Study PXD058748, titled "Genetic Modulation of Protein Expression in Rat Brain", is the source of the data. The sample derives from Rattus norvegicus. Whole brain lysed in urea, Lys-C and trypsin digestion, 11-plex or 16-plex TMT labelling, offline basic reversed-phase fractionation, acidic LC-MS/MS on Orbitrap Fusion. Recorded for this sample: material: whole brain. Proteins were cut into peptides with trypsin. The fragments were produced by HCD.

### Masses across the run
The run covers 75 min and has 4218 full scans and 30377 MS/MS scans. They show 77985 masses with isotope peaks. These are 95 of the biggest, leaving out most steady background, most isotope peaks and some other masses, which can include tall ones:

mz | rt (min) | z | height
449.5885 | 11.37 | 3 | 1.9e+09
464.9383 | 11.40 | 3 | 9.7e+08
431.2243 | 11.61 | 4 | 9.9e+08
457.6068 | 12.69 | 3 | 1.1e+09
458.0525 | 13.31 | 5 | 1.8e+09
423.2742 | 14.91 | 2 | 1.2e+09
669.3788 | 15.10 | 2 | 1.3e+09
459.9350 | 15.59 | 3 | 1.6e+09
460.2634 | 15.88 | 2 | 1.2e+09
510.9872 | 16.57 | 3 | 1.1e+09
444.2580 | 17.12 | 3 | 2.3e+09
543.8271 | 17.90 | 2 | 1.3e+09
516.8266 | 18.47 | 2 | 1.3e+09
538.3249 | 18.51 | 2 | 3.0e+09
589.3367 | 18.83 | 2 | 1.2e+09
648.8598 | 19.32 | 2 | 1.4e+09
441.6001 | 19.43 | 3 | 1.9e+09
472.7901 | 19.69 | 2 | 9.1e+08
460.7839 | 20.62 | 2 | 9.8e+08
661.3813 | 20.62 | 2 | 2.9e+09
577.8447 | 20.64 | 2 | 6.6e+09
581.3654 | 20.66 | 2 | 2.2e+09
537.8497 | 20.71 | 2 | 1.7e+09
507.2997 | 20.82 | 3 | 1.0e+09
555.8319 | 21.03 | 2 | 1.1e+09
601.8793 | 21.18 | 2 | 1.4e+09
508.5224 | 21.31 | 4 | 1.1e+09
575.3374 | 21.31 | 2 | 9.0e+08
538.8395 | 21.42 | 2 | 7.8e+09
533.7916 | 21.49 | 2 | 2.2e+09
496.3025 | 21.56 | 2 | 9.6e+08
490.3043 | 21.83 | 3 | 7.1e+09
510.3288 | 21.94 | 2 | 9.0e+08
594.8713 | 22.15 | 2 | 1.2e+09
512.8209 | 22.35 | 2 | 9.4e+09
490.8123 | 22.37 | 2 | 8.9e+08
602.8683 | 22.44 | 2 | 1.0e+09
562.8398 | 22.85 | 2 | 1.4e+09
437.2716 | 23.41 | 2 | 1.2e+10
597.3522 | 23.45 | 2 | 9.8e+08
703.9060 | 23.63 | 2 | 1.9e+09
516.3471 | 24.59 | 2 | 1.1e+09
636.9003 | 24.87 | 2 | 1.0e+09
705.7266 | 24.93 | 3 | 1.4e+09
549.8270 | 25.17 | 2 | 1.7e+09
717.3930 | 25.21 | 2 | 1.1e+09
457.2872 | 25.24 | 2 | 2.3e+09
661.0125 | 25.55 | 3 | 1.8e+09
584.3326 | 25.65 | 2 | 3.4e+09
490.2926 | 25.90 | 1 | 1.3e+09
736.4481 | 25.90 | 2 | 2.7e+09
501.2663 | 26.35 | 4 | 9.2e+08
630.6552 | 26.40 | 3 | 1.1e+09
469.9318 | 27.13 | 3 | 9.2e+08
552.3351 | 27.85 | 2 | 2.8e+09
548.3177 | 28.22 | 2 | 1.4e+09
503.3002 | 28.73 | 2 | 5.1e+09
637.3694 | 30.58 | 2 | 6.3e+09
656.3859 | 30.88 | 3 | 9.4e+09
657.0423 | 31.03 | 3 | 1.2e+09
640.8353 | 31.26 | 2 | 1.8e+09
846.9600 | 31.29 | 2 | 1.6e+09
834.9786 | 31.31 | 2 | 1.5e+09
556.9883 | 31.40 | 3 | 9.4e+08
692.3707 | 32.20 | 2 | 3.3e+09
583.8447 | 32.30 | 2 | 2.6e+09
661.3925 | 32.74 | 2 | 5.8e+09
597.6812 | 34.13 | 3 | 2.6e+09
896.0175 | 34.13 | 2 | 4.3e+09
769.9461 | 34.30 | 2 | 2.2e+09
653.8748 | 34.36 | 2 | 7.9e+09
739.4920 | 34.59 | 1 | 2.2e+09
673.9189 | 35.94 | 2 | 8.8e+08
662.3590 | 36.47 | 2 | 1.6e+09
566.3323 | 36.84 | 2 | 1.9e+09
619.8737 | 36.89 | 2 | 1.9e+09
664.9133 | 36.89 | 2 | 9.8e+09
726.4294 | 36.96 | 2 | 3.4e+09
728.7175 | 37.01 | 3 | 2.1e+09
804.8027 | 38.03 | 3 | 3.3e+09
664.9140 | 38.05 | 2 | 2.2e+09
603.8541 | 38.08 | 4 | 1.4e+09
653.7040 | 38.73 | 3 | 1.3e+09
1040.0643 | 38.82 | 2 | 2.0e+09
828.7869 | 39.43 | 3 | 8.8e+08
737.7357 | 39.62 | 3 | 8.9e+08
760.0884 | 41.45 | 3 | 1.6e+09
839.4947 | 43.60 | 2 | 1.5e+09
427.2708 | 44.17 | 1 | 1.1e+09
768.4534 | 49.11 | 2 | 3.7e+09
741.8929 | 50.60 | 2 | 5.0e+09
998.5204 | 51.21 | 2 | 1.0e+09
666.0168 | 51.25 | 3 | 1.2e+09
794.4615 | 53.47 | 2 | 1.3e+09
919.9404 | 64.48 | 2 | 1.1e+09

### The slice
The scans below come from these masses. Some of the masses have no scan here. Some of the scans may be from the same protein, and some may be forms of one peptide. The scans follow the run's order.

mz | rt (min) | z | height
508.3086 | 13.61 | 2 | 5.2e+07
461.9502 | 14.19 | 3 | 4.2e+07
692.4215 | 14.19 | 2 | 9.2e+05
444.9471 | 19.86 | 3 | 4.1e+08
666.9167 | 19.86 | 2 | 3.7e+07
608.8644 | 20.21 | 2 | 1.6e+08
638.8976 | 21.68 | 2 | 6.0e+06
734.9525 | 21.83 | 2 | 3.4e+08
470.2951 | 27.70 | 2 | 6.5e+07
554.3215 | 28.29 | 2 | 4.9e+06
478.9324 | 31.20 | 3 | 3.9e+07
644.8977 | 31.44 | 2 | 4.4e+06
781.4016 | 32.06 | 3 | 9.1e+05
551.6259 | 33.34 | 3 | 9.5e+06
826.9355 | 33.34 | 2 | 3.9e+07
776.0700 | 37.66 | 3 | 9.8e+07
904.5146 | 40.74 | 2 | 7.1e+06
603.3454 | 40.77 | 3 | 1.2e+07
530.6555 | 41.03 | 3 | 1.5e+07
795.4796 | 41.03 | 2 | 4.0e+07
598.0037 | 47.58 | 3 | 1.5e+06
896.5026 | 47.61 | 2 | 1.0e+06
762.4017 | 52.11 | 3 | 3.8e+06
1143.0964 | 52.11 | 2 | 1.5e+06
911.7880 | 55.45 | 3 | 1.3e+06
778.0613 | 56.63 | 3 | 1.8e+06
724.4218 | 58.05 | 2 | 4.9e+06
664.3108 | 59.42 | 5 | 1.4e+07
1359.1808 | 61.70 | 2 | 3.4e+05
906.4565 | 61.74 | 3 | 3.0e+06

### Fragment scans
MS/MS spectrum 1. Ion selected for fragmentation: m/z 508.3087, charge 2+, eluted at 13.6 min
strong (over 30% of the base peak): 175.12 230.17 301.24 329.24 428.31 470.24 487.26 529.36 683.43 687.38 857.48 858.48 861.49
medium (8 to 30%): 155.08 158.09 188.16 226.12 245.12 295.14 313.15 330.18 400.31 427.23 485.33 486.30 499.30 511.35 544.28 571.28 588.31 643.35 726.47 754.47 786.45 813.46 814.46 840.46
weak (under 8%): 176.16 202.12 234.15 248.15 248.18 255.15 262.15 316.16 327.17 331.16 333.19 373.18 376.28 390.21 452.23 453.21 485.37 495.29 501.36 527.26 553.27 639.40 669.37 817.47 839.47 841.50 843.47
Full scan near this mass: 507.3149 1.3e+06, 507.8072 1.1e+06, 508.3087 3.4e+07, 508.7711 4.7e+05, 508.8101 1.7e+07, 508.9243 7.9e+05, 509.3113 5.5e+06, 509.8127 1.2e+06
Matched peaks: y1 at 175.12; y2 at 262.15; y3 at 333.19; y4 at 390.21; y5 at 487.26; y6 at 588.31; y7 at 687.38; b1 at 329.24; b2 at 428.31; b3 at 529.36; b5 at 683.43; b6 at 754.47; b7 at 841.50; y1-NH3 at 158.09; y2-NH3 at 245.12; y3-NH3 at 316.16; y4-NH3 at 373.18; y5-NH3 at 470.24; y6-NH3 at 571.28; y7-H2O at 669.37; b3-H2O at 511.35; a1 at 301.24; a2 at 400.31; a3 at 501.36; a6 at 726.47; prec-H2O^2+ at 499.30; PG internal at 155.08; PGA internal at 226.12; PGAS internal at 313.15; TPGA internal at 327.17; cleaved tag at 230.17
Interpretation: [TMT6plex]-VVTPGASR
Reliability: firm

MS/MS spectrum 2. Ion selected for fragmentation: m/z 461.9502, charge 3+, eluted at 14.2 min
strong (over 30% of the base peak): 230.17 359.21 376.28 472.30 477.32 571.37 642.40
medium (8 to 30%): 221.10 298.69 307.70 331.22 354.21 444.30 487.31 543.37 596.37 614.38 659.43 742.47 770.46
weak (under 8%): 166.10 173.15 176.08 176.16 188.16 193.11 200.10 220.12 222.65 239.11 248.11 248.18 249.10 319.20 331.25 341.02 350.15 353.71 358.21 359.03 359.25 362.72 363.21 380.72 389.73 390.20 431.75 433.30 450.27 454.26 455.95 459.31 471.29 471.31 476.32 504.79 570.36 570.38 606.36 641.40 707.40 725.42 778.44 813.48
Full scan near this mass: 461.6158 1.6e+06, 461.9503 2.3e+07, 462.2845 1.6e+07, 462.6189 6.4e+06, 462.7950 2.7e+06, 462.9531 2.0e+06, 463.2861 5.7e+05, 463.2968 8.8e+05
Matched peaks: y1 at 376.28; y2 at 477.32; y3 at 614.38; y3^2+ at 307.70; y5 at 813.48; b1 at 359.21; b2 at 472.30; b3 at 571.37; b4 at 642.40; b5 at 770.46; b6^2+ at 454.26; b7^2+ at 504.79; y1-NH3 at 359.25; y2-H2O at 459.31; y3-H2O at 596.37; y3-H2O^2+ at 298.69; y4-NH3 at 725.42; y4-H2O^2+ at 362.72; y4-NH3^2+ at 363.21; a1 at 331.22; a2 at 444.30; a3 at 543.37; a5 at 742.47; prec-H2O^3+ at 455.95; AQ internal at 200.10; HT-H2O internal at 221.10; HT internal at 239.11; cleaved tag at 230.17
Interpretation: [TMT6plex]-EIVAQHTK[TMT6plex]
Reliability: firm

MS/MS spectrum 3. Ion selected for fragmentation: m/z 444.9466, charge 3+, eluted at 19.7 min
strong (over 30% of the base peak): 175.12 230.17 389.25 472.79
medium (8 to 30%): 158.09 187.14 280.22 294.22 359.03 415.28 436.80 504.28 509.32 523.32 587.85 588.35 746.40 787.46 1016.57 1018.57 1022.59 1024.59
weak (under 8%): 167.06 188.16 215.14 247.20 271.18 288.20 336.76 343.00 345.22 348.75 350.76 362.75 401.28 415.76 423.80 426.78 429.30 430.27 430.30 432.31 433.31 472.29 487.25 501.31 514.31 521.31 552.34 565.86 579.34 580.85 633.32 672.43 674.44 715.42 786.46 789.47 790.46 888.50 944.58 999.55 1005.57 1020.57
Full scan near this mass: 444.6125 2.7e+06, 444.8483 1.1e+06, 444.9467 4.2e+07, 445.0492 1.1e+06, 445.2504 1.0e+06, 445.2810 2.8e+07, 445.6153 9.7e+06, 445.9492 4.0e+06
Matched peaks: y1 at 175.12; y2 at 288.20; y3 at 389.25; y4 at 504.28; y5 at 633.32; y6 at 746.40; b1^2+ at 294.22; b2^2+ at 350.76; b3^2+ at 415.28; b4 at 944.58; b4^2+ at 472.79; b5^2+ at 523.32; y1-NH3 at 158.09; y2-NH3 at 271.18; y4-NH3 at 487.25; b5-H2O^2+ at 514.31; TI-CO internal at 187.14; TI internal at 215.14; cleaved tag at 230.17
Interpretation: [TMT6plex]-K[TMT6plex]LEDTIR
Reliability: firm

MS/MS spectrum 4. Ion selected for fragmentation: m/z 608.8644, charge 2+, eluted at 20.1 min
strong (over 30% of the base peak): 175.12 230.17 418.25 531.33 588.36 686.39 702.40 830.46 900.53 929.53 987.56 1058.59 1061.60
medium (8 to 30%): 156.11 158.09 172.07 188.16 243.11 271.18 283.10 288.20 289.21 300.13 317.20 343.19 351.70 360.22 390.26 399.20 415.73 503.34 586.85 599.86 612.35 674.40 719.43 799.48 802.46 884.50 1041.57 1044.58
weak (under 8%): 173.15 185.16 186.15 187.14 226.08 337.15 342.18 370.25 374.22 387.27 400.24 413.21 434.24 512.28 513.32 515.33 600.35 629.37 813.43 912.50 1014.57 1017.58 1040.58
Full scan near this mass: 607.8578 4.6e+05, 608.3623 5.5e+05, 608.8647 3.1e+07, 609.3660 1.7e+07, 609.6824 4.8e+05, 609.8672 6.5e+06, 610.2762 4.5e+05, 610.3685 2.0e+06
Matched peaks: y1 at 175.12; y2 at 288.20; y3 at 387.27; y4 at 515.33; y5 at 629.37; y6 at 686.39; y7 at 799.48; y7^2+ at 400.24; y8 at 900.53; b1 at 317.20; b2 at 418.25; b3 at 531.33; b4 at 588.36; b5 at 702.40; b6 at 830.46; b7 at 929.53; y1-NH3 at 158.09; y2-NH3 at 271.18; y3-NH3 at 370.25; y5-NH3 at 612.35; b3-H2O at 513.32; b6-NH3 at 813.43; b7-NH3 at 912.50; a1 at 289.21; a2 at 390.26; a3 at 503.34; a5 at 674.40; a6 at 802.46; prec-H2O^2+ at 599.86; prec-NH3^2+ at 600.35; GN internal at 172.07; NQ internal at 243.11; GNQ internal at 300.13; NQV internal at 342.18; GNQV internal at 399.20; IGNQ internal at 413.21; cleaved tag at 230.17
Interpretation: [TMT6plex]-STIGNQVIR
Reliability: firm

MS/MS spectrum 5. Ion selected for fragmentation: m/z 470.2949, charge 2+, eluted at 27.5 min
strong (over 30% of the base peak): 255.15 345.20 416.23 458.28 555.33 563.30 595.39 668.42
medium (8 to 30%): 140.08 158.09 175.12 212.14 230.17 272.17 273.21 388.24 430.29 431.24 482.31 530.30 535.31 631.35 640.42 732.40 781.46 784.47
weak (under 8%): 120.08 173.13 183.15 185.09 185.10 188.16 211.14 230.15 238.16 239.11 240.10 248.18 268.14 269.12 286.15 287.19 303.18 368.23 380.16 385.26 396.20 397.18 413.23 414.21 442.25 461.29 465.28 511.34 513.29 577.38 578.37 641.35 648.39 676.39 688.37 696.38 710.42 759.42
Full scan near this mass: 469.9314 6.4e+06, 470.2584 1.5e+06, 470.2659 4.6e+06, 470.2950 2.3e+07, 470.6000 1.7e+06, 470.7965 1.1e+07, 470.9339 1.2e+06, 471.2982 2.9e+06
Matched peaks: y1 at 175.12; y2 at 272.17; y3 at 385.26; b2 at 286.15; b3 at 442.25; b4 at 555.33; b5 at 668.42; y1-NH3 at 158.09; y2-NH3 at 255.15; y3-NH3 at 368.23; b2-H2O at 268.14; b2-NH3 at 269.12; a5 at 640.42; prec-H2O^2+ at 461.29
Interpretation: [Acetyl]-SRRLLPR
Reliability: good
Competing matches: [Acetyl]-SRRIIPR - speculative
These differ only by I and L, which have the same mass.

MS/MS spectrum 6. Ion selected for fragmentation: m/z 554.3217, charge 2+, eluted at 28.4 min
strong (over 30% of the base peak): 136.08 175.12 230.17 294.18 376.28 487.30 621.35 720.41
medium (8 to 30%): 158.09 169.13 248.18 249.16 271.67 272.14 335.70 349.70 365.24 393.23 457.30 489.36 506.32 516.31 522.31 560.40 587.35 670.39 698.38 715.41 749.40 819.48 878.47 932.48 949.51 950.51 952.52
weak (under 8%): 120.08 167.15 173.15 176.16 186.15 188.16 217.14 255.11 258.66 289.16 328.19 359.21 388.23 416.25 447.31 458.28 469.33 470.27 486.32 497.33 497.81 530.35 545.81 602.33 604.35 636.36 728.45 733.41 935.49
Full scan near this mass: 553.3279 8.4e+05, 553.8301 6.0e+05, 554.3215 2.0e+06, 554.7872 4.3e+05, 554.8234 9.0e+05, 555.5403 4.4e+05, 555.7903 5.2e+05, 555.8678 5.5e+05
Matched peaks: y1 at 175.12; y2 at 289.16; y3 at 388.23; y4 at 487.30; y5 at 602.33; y6 at 715.41; b1 at 393.23; b2 at 506.32; b3 at 621.35; b4 at 720.41; b5 at 819.48; y1-NH3 at 158.09; y2-NH3 at 272.14; y4-NH3 at 470.27; y6-NH3 at 698.38; y6-NH3^2+ at 349.70; a1 at 365.24; prec-NH3^2+ at 545.81; LDV internal at 328.19; imm(Y) at 136.08; cleaved tag at 230.17
Interpretation: [TMT6plex]-YLDVVNR
Reliability: firm

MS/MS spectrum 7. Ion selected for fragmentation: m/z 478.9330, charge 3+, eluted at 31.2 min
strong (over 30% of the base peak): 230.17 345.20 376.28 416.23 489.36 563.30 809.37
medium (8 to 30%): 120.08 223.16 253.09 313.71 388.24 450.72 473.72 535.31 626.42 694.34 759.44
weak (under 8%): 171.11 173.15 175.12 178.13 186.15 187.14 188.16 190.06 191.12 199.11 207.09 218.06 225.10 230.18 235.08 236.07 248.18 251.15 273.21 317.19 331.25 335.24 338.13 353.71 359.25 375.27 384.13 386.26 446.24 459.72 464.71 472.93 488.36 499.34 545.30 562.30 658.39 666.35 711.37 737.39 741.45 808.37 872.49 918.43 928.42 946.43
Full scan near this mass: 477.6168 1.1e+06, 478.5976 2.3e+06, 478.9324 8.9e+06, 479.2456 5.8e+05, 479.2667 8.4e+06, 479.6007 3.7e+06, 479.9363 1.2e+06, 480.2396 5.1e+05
Matched peaks: y1 at 376.28; y2 at 489.36; y3 at 626.42; y3^2+ at 313.71; y4 at 741.45; y5 at 872.49; b1 at 345.20; b2 at 416.23; b3 at 563.30; b4 at 694.34; b5 at 809.37; b6 at 946.43; b6^2+ at 473.72; y1-NH3 at 359.25; b6-H2O at 928.42; b6-H2O^2+ at 464.71; a2 at 388.24; a3 at 535.31; a4 at 666.35; a6 at 918.43; prec-H2O^3+ at 472.93; HL-CO internal at 223.16; DH-CO internal at 225.10; HL internal at 251.15; DH internal at 253.09; MDH internal at 384.13; imm(F) at 120.08; cleaved tag at 230.17
Interpretation: [TMT6plex]-DAFMDHLK[TMT6plex]
Reliability: firm

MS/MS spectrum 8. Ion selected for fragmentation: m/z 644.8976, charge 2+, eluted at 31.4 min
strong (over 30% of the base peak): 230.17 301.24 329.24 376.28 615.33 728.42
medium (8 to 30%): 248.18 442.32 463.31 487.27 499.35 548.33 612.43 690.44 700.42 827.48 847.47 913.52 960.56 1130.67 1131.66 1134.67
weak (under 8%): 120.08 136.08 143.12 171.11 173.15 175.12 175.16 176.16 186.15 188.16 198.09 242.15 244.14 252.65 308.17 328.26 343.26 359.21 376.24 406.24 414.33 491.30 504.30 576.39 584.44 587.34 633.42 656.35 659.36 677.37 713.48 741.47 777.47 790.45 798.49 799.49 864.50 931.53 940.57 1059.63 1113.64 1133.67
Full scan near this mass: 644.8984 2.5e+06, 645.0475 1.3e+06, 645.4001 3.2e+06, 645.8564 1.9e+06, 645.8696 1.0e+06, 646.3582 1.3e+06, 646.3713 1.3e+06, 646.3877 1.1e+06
Matched peaks: y1 at 376.28; y2 at 491.30; y3 at 548.33; y4 at 677.37; y5 at 790.45; y6 at 847.47; y7 at 960.56; b1 at 329.24; b2 at 442.32; b3 at 499.35; b4 at 612.43; b5 at 741.47; b6 at 798.49; b7 at 913.52; y4-H2O at 659.36; a1 at 301.24; a2 at 414.33; a4 at 584.44; a5 at 713.48; cleaved tag at 230.17
Interpretation: [TMT6plex]-VIGLEGDK[TMT6plex]
Reliability: firm
Apparently also in the isolation window: [TMT6plex]-EQQIVIQSSGGLSK[TMT6plex] [z=3] - y2 at 463.31; b2 at 487.27; y3 at 576.39; b3 at 615.33; y4 at 633.42; y5 at 690.44; b4 at 728.42; y6 at 777.47; b5 at 827.48; y7 at 864.50; b6 at 940.57

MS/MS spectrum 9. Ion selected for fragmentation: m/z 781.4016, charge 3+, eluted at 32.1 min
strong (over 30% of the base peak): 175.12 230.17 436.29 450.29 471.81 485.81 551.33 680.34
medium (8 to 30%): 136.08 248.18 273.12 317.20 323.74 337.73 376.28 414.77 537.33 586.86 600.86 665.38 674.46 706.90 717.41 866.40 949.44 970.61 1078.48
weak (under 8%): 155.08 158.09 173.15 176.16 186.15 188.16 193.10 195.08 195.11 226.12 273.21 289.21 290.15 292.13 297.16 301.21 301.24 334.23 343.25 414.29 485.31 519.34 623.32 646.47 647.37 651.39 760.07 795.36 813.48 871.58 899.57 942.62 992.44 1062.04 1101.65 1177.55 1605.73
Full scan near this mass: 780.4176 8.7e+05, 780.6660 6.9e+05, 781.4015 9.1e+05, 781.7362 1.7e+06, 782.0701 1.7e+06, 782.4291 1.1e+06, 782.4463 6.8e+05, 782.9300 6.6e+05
Matched peaks: y1 at 175.12; y2 at 290.15; y3^2+ at 195.11; y5 at 623.32; y6 at 680.34; y7 at 795.36; y8 at 866.40; b1 at 317.20; b2 at 674.46; b2^2+ at 337.73; b4^2+ at 414.77; b5 at 899.57; b5^2+ at 450.29; b6 at 970.61; b6^2+ at 485.81; b7 at 1101.65; b7^2+ at 551.33; b8^2+ at 600.86; b9^2+ at 665.38; y1-NH3 at 158.09; y2-NH3 at 273.12; y9-CH4SO at 949.44; y10-CH4SO at 1078.48; y11-CH4SO at 1177.55; a1 at 289.21; a2 at 646.47; a5 at 871.58; a6 at 942.62; prec-CH4SO^3+ at 760.07; PG internal at 155.08; PGA internal at 226.12; GYA internal at 292.13; PGAA internal at 297.16; imm(Y) at 136.08; cleaved tag at 230.17
Interpretation: [TMT6plex]-SK[TMT6plex]PGAAMVEM[Oxidation]ADGYAVDR
Reliability: firm

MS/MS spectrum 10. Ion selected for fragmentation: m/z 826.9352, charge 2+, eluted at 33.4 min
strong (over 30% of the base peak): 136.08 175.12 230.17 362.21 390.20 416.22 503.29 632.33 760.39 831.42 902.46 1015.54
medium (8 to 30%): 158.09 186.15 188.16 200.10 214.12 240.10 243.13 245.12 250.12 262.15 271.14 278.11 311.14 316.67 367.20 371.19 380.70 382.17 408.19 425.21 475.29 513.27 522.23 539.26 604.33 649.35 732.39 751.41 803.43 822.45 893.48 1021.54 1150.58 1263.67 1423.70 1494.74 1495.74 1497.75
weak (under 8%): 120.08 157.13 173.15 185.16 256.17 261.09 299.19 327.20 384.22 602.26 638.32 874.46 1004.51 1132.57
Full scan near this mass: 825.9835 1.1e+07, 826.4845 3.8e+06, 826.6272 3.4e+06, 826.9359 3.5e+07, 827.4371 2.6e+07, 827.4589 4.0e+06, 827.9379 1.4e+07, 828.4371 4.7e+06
Matched peaks: y1 at 175.12; y2 at 262.15; y3 at 425.21; y4 at 539.26; y5 at 638.32; y6 at 751.41; y7 at 822.45; y8 at 893.48; y9 at 1021.54; y10 at 1150.58; y11 at 1263.67; b1 at 390.20; b2 at 503.29; b3 at 632.33; b4 at 760.39; b5 at 831.42; b6 at 902.46; b7 at 1015.54; y1-NH3 at 158.09; y2-NH3 at 245.12; y3-NH3 at 408.19; y4-NH3 at 522.23; y9-NH3 at 1004.51; y10-H2O at 1132.57; a1 at 362.21; a2 at 475.29; a3 at 604.33; a4 at 732.39; a5 at 803.43; a6 at 874.46; QA internal at 200.10; VN internal at 214.12; LE internal at 243.13; NY-CO internal at 250.12; AAL internal at 256.17; QAA internal at 271.14; NY internal at 278.11; LVN internal at 327.20; LEQ internal at 371.19; QAAL internal at 384.22; imm(Y) at 136.08; cleaved tag at 230.17
Interpretation: [TMT6plex]-C[Carbamidomethyl]LEQAALVNYSR
Reliability: firm

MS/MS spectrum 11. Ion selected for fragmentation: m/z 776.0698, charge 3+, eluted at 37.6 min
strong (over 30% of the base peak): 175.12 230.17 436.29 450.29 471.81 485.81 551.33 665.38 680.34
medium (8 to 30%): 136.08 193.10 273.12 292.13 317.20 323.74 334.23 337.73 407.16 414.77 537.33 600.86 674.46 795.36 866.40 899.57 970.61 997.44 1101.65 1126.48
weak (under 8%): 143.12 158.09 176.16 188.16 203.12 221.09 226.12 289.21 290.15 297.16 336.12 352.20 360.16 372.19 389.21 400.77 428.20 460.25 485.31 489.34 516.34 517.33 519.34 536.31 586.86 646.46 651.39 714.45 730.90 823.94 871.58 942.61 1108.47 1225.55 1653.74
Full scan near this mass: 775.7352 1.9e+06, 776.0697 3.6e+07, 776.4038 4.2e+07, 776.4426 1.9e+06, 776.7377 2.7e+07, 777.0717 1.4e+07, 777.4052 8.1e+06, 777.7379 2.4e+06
Compared with scan 9, the neutral mass is about 16.00 Da lighter. The peaks in common include scan 9's b7^2+, b8^2+, b9^2+, y1, y2, y6, y7 and y8.
Matched peaks: y1 at 175.12; y2 at 290.15; y3 at 389.21; y4 at 460.25; y6 at 680.34; y7 at 795.36; y8 at 866.40; y9 at 997.44; y10 at 1126.48; y11 at 1225.55; b1 at 317.20; b2 at 674.46; b2^2+ at 337.73; b4^2+ at 414.77; b5 at 899.57; b5^2+ at 450.29; b6 at 970.61; b6^2+ at 485.81; b7 at 1101.65; b7^2+ at 551.33; b8^2+ at 600.86; b9^2+ at 665.38; b10^2+ at 730.90; b12^2+ at 823.94; y1-NH3 at 158.09; y2-NH3 at 273.12; y3-NH3 at 372.19; y10-H2O at 1108.47; a1 at 289.21; a2 at 646.46; a5 at 871.58; a6 at 942.61; GY-CO internal at 193.10; GY internal at 221.09; PGA internal at 226.12; GYA internal at 292.13; PGAA internal at 297.16; DGY internal at 336.12; MVE internal at 360.16; ADGY internal at 407.16; PGAAM internal at 428.20; imm(Y) at 136.08; cleaved tag at 230.17
Interpretation: [TMT6plex]-SK[TMT6plex]PGAAMVEMADGYAVDR
Reliability: firm

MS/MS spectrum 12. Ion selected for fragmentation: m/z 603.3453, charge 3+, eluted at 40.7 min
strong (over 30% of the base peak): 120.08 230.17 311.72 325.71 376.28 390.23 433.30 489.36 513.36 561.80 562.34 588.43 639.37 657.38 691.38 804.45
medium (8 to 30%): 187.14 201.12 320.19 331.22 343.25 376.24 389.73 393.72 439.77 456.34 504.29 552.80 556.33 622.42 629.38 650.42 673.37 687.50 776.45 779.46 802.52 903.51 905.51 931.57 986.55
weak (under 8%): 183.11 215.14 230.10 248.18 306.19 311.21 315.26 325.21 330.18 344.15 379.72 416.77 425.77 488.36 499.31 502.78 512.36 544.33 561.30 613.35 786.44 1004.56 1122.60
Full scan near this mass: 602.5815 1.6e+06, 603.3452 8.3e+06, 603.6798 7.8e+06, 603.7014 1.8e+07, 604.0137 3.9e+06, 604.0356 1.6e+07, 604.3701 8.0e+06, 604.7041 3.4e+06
Matched peaks: y1 at 376.28; y2 at 433.30; y3 at 562.34; y4 at 691.38; y6 at 905.51; b1 at 331.22; b3 at 499.31; b4 at 556.33; b5 at 657.38; b6 at 804.45; b7 at 903.51; b8 at 1004.56; y3-H2O at 544.33; y4-H2O at 673.37; b5-H2O at 639.37; b6-H2O at 786.44; b8-H2O at 986.55; a5 at 629.38; a6 at 776.45; imm(F) at 120.08; cleaved tag at 230.17
Interpretation: [TMT6plex]-TPAGTFVTLEEGK[TMT6plex]
Reliability: firm
Apparently also in the isolation window: [TMT6plex]-LLGHEVEDVVIK[TMT6plex] [z=3] - b2 at 456.34; y2 at 489.36; b3 at 513.36; y3 at 588.43; b4 at 650.42; y4 at 687.50; b5 at 779.46; y5 at 802.52; y6 at 931.57; b8 at 1122.60

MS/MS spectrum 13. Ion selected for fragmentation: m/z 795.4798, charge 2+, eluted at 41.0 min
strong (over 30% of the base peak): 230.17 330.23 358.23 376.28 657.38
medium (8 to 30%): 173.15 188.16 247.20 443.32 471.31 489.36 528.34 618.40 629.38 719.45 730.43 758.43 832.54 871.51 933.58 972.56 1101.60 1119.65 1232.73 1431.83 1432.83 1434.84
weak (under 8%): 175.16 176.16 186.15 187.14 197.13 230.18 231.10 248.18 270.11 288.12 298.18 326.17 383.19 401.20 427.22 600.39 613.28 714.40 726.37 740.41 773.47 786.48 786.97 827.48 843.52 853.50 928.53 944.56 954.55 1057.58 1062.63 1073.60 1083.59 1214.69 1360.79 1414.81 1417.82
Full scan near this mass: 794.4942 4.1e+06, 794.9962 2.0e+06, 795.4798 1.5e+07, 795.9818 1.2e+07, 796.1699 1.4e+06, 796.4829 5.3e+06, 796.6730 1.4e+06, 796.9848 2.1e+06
Matched peaks: y1 at 376.28; y2 at 489.36; y3 at 618.40; y4 at 719.45; y5 at 832.54; y6 at 933.58; y7 at 1062.63; y8 at 1119.65; y9 at 1232.73; b1 at 358.23; b2 at 471.31; b3 at 528.34; b4 at 657.38; b5 at 758.43; b6 at 871.51; b7 at 972.56; b8 at 1101.60; b9 at 1214.69; y3-H2O at 600.39; b5-H2O at 740.41; b6-H2O at 853.50; b7-H2O at 954.55; b8-H2O at 1083.59; a1 at 330.23; a2 at 443.32; a4 at 629.38; a5 at 730.43; a6 at 843.52; a7 at 944.56; a8 at 1073.60; prec-H2O^2+ at 786.48; prec-NH3^2+ at 786.97; ET internal at 231.10; GET-H2O internal at 270.11; GET internal at 288.12; LGET internal at 401.20; cleaved tag at 230.17
Interpretation: [TMT6plex]-QLGETLTELK[TMT6plex]
Reliability: firm

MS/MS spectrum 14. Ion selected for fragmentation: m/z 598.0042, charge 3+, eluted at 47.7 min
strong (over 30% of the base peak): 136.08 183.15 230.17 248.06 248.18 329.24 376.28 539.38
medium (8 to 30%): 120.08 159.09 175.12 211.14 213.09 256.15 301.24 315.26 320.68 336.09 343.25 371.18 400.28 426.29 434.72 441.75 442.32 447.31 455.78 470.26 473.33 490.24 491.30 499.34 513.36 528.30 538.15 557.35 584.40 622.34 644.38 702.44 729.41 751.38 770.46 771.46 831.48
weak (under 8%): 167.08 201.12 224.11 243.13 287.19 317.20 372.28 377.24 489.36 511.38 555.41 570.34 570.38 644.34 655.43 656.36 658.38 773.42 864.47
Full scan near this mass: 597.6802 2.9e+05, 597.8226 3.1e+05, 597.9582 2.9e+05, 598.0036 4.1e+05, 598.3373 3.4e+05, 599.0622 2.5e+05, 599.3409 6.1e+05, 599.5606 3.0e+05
Matched peaks: y1 at 376.28; y2 at 491.30; y3 at 622.34; y4 at 751.38; y5 at 864.47; b1 at 329.24; b2 at 426.29; b3 at 539.38; b4 at 702.44; b5 at 831.48; a1 at 301.24; a3 at 511.38; imm(Y) at 136.08; cleaved tag at 230.17
Interpretation: [TMT6plex]-VPIYEPLEMDK[TMT6plex]
Reliability: firm

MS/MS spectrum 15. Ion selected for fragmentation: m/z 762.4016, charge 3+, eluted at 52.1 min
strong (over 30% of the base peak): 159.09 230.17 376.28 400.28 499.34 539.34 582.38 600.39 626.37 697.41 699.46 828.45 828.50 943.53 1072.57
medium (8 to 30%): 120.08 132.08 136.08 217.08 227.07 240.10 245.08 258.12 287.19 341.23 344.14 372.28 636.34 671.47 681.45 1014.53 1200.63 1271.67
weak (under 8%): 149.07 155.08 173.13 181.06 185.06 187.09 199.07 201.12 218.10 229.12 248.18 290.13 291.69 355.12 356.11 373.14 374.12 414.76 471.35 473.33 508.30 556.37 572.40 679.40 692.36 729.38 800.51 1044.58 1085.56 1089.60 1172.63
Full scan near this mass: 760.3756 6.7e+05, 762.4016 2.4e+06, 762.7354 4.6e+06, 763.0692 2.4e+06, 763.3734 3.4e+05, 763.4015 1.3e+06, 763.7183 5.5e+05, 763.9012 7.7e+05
Matched peaks: y1 at 376.28; y2 at 539.34; y3 at 626.37; y4 at 697.41; y5 at 828.45; y6 at 1014.53; y7 at 1085.56; b1 at 287.19; b2 at 400.28; b3 at 499.34; b4 at 600.39; b5 at 699.46; b6 at 828.50; b7 at 943.53; b8 at 1072.57; b9 at 1200.63; b10 at 1271.67; y4-H2O at 679.40; b4-H2O at 582.38; b5-H2O at 681.45; a2 at 372.28; a3 at 471.35; a4 at 572.40; a5 at 671.47; a6 at 800.51; a8 at 1044.58; a9 at 1172.63; VT-CO internal at 173.13; VT internal at 201.12; ED-CO internal at 217.08; ED-H2O internal at 227.07; VE internal at 229.12; ED internal at 245.08; AW internal at 258.12; VED internal at 344.14; DEQ-H2O internal at 355.12; EDE-H2O internal at 356.11; DEQ internal at 373.14; EDE internal at 374.12; imm(Y) at 136.08; imm(W) at 159.09; cleaved tag at 230.17
Interpretation: [TMT6plex]-GLVTVEDEQAWMASYK[TMT6plex]
Reliability: firm

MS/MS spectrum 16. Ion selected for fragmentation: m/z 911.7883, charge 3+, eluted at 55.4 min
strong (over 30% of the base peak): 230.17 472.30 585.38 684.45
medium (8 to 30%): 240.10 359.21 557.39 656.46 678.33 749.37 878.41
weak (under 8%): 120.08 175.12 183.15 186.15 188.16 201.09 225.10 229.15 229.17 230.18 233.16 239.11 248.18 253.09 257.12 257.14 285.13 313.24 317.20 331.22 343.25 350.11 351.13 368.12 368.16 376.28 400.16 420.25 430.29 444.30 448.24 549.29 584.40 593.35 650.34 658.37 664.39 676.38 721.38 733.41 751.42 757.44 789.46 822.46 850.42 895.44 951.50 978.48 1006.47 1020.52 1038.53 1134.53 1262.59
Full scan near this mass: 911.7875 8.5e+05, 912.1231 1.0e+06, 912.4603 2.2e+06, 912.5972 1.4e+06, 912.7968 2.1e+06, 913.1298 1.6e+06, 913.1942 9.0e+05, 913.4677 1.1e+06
Matched peaks: y1 at 175.12; y6 at 676.38; y7 at 789.46; b1 at 343.25; b2 at 430.29; b3 at 593.35; b4 at 664.39; b5 at 751.42; b6 at 822.46; b7 at 951.50; b8 at 1038.53; y6-H2O at 658.37; b5-H2O at 733.41; b8-H2O at 1020.52; imm(F) at 120.08; cleaved tag at 230.17
Interpretation: [TMT6plex]-LSYASAESLETM[Oxidation]SEAELPLGFSR
Reliability: good

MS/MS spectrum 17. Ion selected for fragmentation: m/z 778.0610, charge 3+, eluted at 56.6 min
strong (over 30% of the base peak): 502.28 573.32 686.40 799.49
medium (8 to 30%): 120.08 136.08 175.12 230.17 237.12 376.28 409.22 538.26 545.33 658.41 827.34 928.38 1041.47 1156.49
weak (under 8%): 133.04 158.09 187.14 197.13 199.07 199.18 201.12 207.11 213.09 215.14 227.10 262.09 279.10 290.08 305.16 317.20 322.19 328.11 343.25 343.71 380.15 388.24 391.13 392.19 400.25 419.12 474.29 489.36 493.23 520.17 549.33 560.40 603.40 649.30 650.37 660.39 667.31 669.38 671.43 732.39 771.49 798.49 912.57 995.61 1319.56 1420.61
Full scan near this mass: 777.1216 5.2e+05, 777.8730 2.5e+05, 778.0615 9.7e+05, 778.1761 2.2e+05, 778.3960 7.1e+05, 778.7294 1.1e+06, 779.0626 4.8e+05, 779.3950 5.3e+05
Matched peaks: y1 at 175.12; y2 at 322.19; y3 at 409.22; y4 at 538.26; y5 at 667.31; y6 at 827.34; y7 at 928.38; y8 at 1041.47; y9 at 1156.49; y10 at 1319.56; y11 at 1420.61; b1 at 317.20; b2 at 388.24; b3 at 502.28; b4 at 573.32; b5 at 686.40; b6 at 799.49; b7 at 912.57; y1-NH3 at 158.09; y2-NH3 at 305.16; y3-NH3 at 392.19; y5-H2O at 649.30; b5-NH3 at 669.38; b8-H2O at 995.61; a3 at 474.29; a4 at 545.33; a5 at 658.41; a6 at 771.49; LT-CO internal at 187.14; LT-H2O internal at 197.13; LT internal at 215.14; TC[Carbamidomethyl] internal at 262.09; YD internal at 279.10; C[Carbamidomethyl]E internal at 290.08; TYD internal at 380.15; TC[Carbamidomethyl]E internal at 391.13; C[Carbamidomethyl]EE internal at 419.12; LTYD internal at 493.23; TC[Carbamidomethyl]EE internal at 520.17; imm(F) at 120.08; imm(C(cam)) at 133.04; imm(Y) at 136.08; cleaved tag at 230.17
Interpretation: [TMT6plex]-SANALILTYDITC[Carbamidomethyl]EESFR
Reliability: firm

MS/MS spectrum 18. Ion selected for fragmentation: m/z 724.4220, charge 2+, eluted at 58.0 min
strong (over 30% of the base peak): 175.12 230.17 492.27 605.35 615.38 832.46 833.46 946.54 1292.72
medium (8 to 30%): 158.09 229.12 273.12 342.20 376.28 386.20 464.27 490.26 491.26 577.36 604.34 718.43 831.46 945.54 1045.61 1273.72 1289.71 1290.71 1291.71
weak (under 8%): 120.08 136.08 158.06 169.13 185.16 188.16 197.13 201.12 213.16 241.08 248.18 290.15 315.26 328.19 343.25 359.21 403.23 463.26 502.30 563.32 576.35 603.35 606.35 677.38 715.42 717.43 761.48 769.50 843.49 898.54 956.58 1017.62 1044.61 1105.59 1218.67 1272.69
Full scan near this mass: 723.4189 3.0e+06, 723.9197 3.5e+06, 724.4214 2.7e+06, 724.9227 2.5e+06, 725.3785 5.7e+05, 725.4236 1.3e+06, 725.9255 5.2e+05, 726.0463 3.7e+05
Matched peaks: y1 at 175.12; y9 at 1105.59; b1 at 343.25; b5 at 769.50; b6 at 898.54; b9 at 1273.72; y1-NH3 at 158.09; a1 at 315.26; prec-H2O^2+ at 715.42; imm(F) at 120.08; cleaved tag at 230.17
Interpretation: [TMT6plex]-IIAELEVFER
Reliability: tentative
Competing matches: [TMT6plex]-IIAELEFVER - tentative
The peaks leave doubt about the order of one residue pair.

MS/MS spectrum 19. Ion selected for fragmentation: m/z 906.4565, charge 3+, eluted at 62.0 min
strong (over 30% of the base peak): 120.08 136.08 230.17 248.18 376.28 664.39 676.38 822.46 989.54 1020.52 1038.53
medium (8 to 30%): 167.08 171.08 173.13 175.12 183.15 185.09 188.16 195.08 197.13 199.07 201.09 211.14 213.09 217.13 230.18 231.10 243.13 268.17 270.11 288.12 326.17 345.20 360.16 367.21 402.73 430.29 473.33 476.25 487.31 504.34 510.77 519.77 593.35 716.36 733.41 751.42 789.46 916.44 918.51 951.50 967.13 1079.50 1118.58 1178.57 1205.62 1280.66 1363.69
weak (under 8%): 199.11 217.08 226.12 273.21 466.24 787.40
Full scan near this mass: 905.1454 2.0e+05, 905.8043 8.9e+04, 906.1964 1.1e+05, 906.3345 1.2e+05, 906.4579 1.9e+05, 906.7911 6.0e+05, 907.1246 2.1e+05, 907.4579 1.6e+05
Compared with scan 16, the neutral mass is about 16.00 Da lighter. Shared peaks include that scan's b4, b5, b6, b7, b8, y1, y6 and y7.
Matched peaks: y1 at 175.12; y4 at 466.24; y6 at 676.38; y7 at 789.46; y8 at 918.51; y9 at 989.54; y10 at 1118.58; y11 at 1205.62; b2 at 430.29; b3 at 593.35; b4 at 664.39; b5 at 751.42; b6 at 822.46; b7 at 951.50; b8 at 1038.53; b10 at 1280.66; b5-H2O at 733.41; b8-H2O at 1020.52; b11-H2O at 1363.69; LP-CO internal at 183.15; ES-H2O internal at 199.07; AE internal at 201.09; LP internal at 211.14; ET-H2O internal at 213.09; ES internal at 217.08; ET internal at 231.10; LE internal at 243.13; PLG internal at 268.17; SAE-H2O internal at 270.11; SAE internal at 288.12; imm(F) at 120.08; imm(Y) at 136.08; cleaved tag at 230.17
Interpretation: [TMT6plex]-LSYASAESLETMSEAELPLGFSR
Reliability: firm

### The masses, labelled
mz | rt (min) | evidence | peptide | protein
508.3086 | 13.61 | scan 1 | [TMT6plex]-VVTPGASR | Srcin1
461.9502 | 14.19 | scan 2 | [TMT6plex]-EIVAQHTK[TMT6plex] | Plcb4
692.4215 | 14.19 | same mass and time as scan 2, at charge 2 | [TMT6plex]-EIVAQHTK[TMT6plex] | Plcb4
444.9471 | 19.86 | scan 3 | [TMT6plex]-K[TMT6plex]LEDTIR | Cadps
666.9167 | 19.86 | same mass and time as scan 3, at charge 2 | [TMT6plex]-K[TMT6plex]LEDTIR | Cadps
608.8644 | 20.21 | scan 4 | [TMT6plex]-STIGNQVIR | a variant or close relative of Dnm3
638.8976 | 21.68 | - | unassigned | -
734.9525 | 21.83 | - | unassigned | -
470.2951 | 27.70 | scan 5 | [Acetyl]-SRRLLPR | Hnrnpl
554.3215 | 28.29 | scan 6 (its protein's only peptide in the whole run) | [TMT6plex]-YLDVVNR | Cachd1 (rests on one peptide)
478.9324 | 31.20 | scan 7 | [TMT6plex]-DAFMDHLK[TMT6plex] | Srcin1
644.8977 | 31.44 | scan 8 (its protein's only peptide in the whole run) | [TMT6plex]-VIGLEGDK[TMT6plex] | Mitochondrial inner membrane protease subunit (A6HNX7) (rests on one peptide)
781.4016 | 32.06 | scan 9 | [TMT6plex]-SK[TMT6plex]PGAAMVEM[Oxidation]ADGYAVDR | Hnrnpl
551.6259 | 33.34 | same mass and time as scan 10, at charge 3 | [TMT6plex]-C[Carbamidomethyl]LEQAALVNYSR | Cadps
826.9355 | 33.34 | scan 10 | [TMT6plex]-C[Carbamidomethyl]LEQAALVNYSR | Cadps
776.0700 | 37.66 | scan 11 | [TMT6plex]-SK[TMT6plex]PGAAMVEMADGYAVDR | Hnrnpl
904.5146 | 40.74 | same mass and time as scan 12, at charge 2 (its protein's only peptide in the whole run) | [TMT6plex]-TPAGTFVTLEEGK[TMT6plex] | Nampt (rests on one peptide)
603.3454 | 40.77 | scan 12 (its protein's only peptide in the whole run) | [TMT6plex]-TPAGTFVTLEEGK[TMT6plex] | Nampt (rests on one peptide)
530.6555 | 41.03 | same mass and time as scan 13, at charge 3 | [TMT6plex]-QLGETLTELK[TMT6plex] | Srcin1
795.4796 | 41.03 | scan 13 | [TMT6plex]-QLGETLTELK[TMT6plex] | Srcin1
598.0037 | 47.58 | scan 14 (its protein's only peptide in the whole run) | [TMT6plex]-VPIYEPLEMDK[TMT6plex] | Nt5e (rests on one peptide)
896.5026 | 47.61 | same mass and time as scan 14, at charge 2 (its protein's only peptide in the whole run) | [TMT6plex]-VPIYEPLEMDK[TMT6plex] | Nt5e (rests on one peptide)
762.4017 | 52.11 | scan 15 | [TMT6plex]-GLVTVEDEQAWMASYK[TMT6plex] | Plcb4
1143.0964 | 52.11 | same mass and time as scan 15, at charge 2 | [TMT6plex]-GLVTVEDEQAWMASYK[TMT6plex] | Plcb4
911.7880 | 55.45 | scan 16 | [TMT6plex]-LSYASAESLETM[Oxidation]SEAELPLGFSR | Srcin1
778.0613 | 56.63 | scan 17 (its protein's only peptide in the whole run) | [TMT6plex]-SANALILTYDITC[Carbamidomethyl]EESFR | Rab30 (rests on one peptide)
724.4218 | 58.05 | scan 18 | [TMT6plex]-IIAELEVFER (only a guess) | a variant or close relative of Srcin1, if the peptide is right
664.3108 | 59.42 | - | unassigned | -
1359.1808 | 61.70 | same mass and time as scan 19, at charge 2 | [TMT6plex]-LSYASAESLETMSEAELPLGFSR | Srcin1
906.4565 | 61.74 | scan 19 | [TMT6plex]-LSYASAESLETMSEAELPLGFSR | Srcin1

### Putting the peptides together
- Scans 1, 7, 13, 16 and 19: 4 peptides of SRC kinase signaling inhibitor 1 (Srcin1, Q9QXY2). These scans cover residues 115-122, 171-193, 802-811 and 1135-1142 of its 1197 residues. Scan 18 may belong here too.
- Scans 2 and 15: 2 peptides of 1-phosphatidylinositol 4,5-bisphosphate phosphodiesterase beta-4 (Plcb4, Q9QW07). These scans cover residues 538-553 and 1015-1022 of its 1175 residues.
- Scans 3 and 10: 2 peptides of Calcium-dependent secretion activator 1 (Cadps, Q62717). These scans cover residues 839-850 and 870-876 of its 1289 residues.
- Scans 5, 9 and 11: 2 peptides of Heterogeneous nuclear ribonucleoprotein L (Hnrnpl, F1LQ48). These scans cover residues 2-8 and 451-468 of its 623 residues.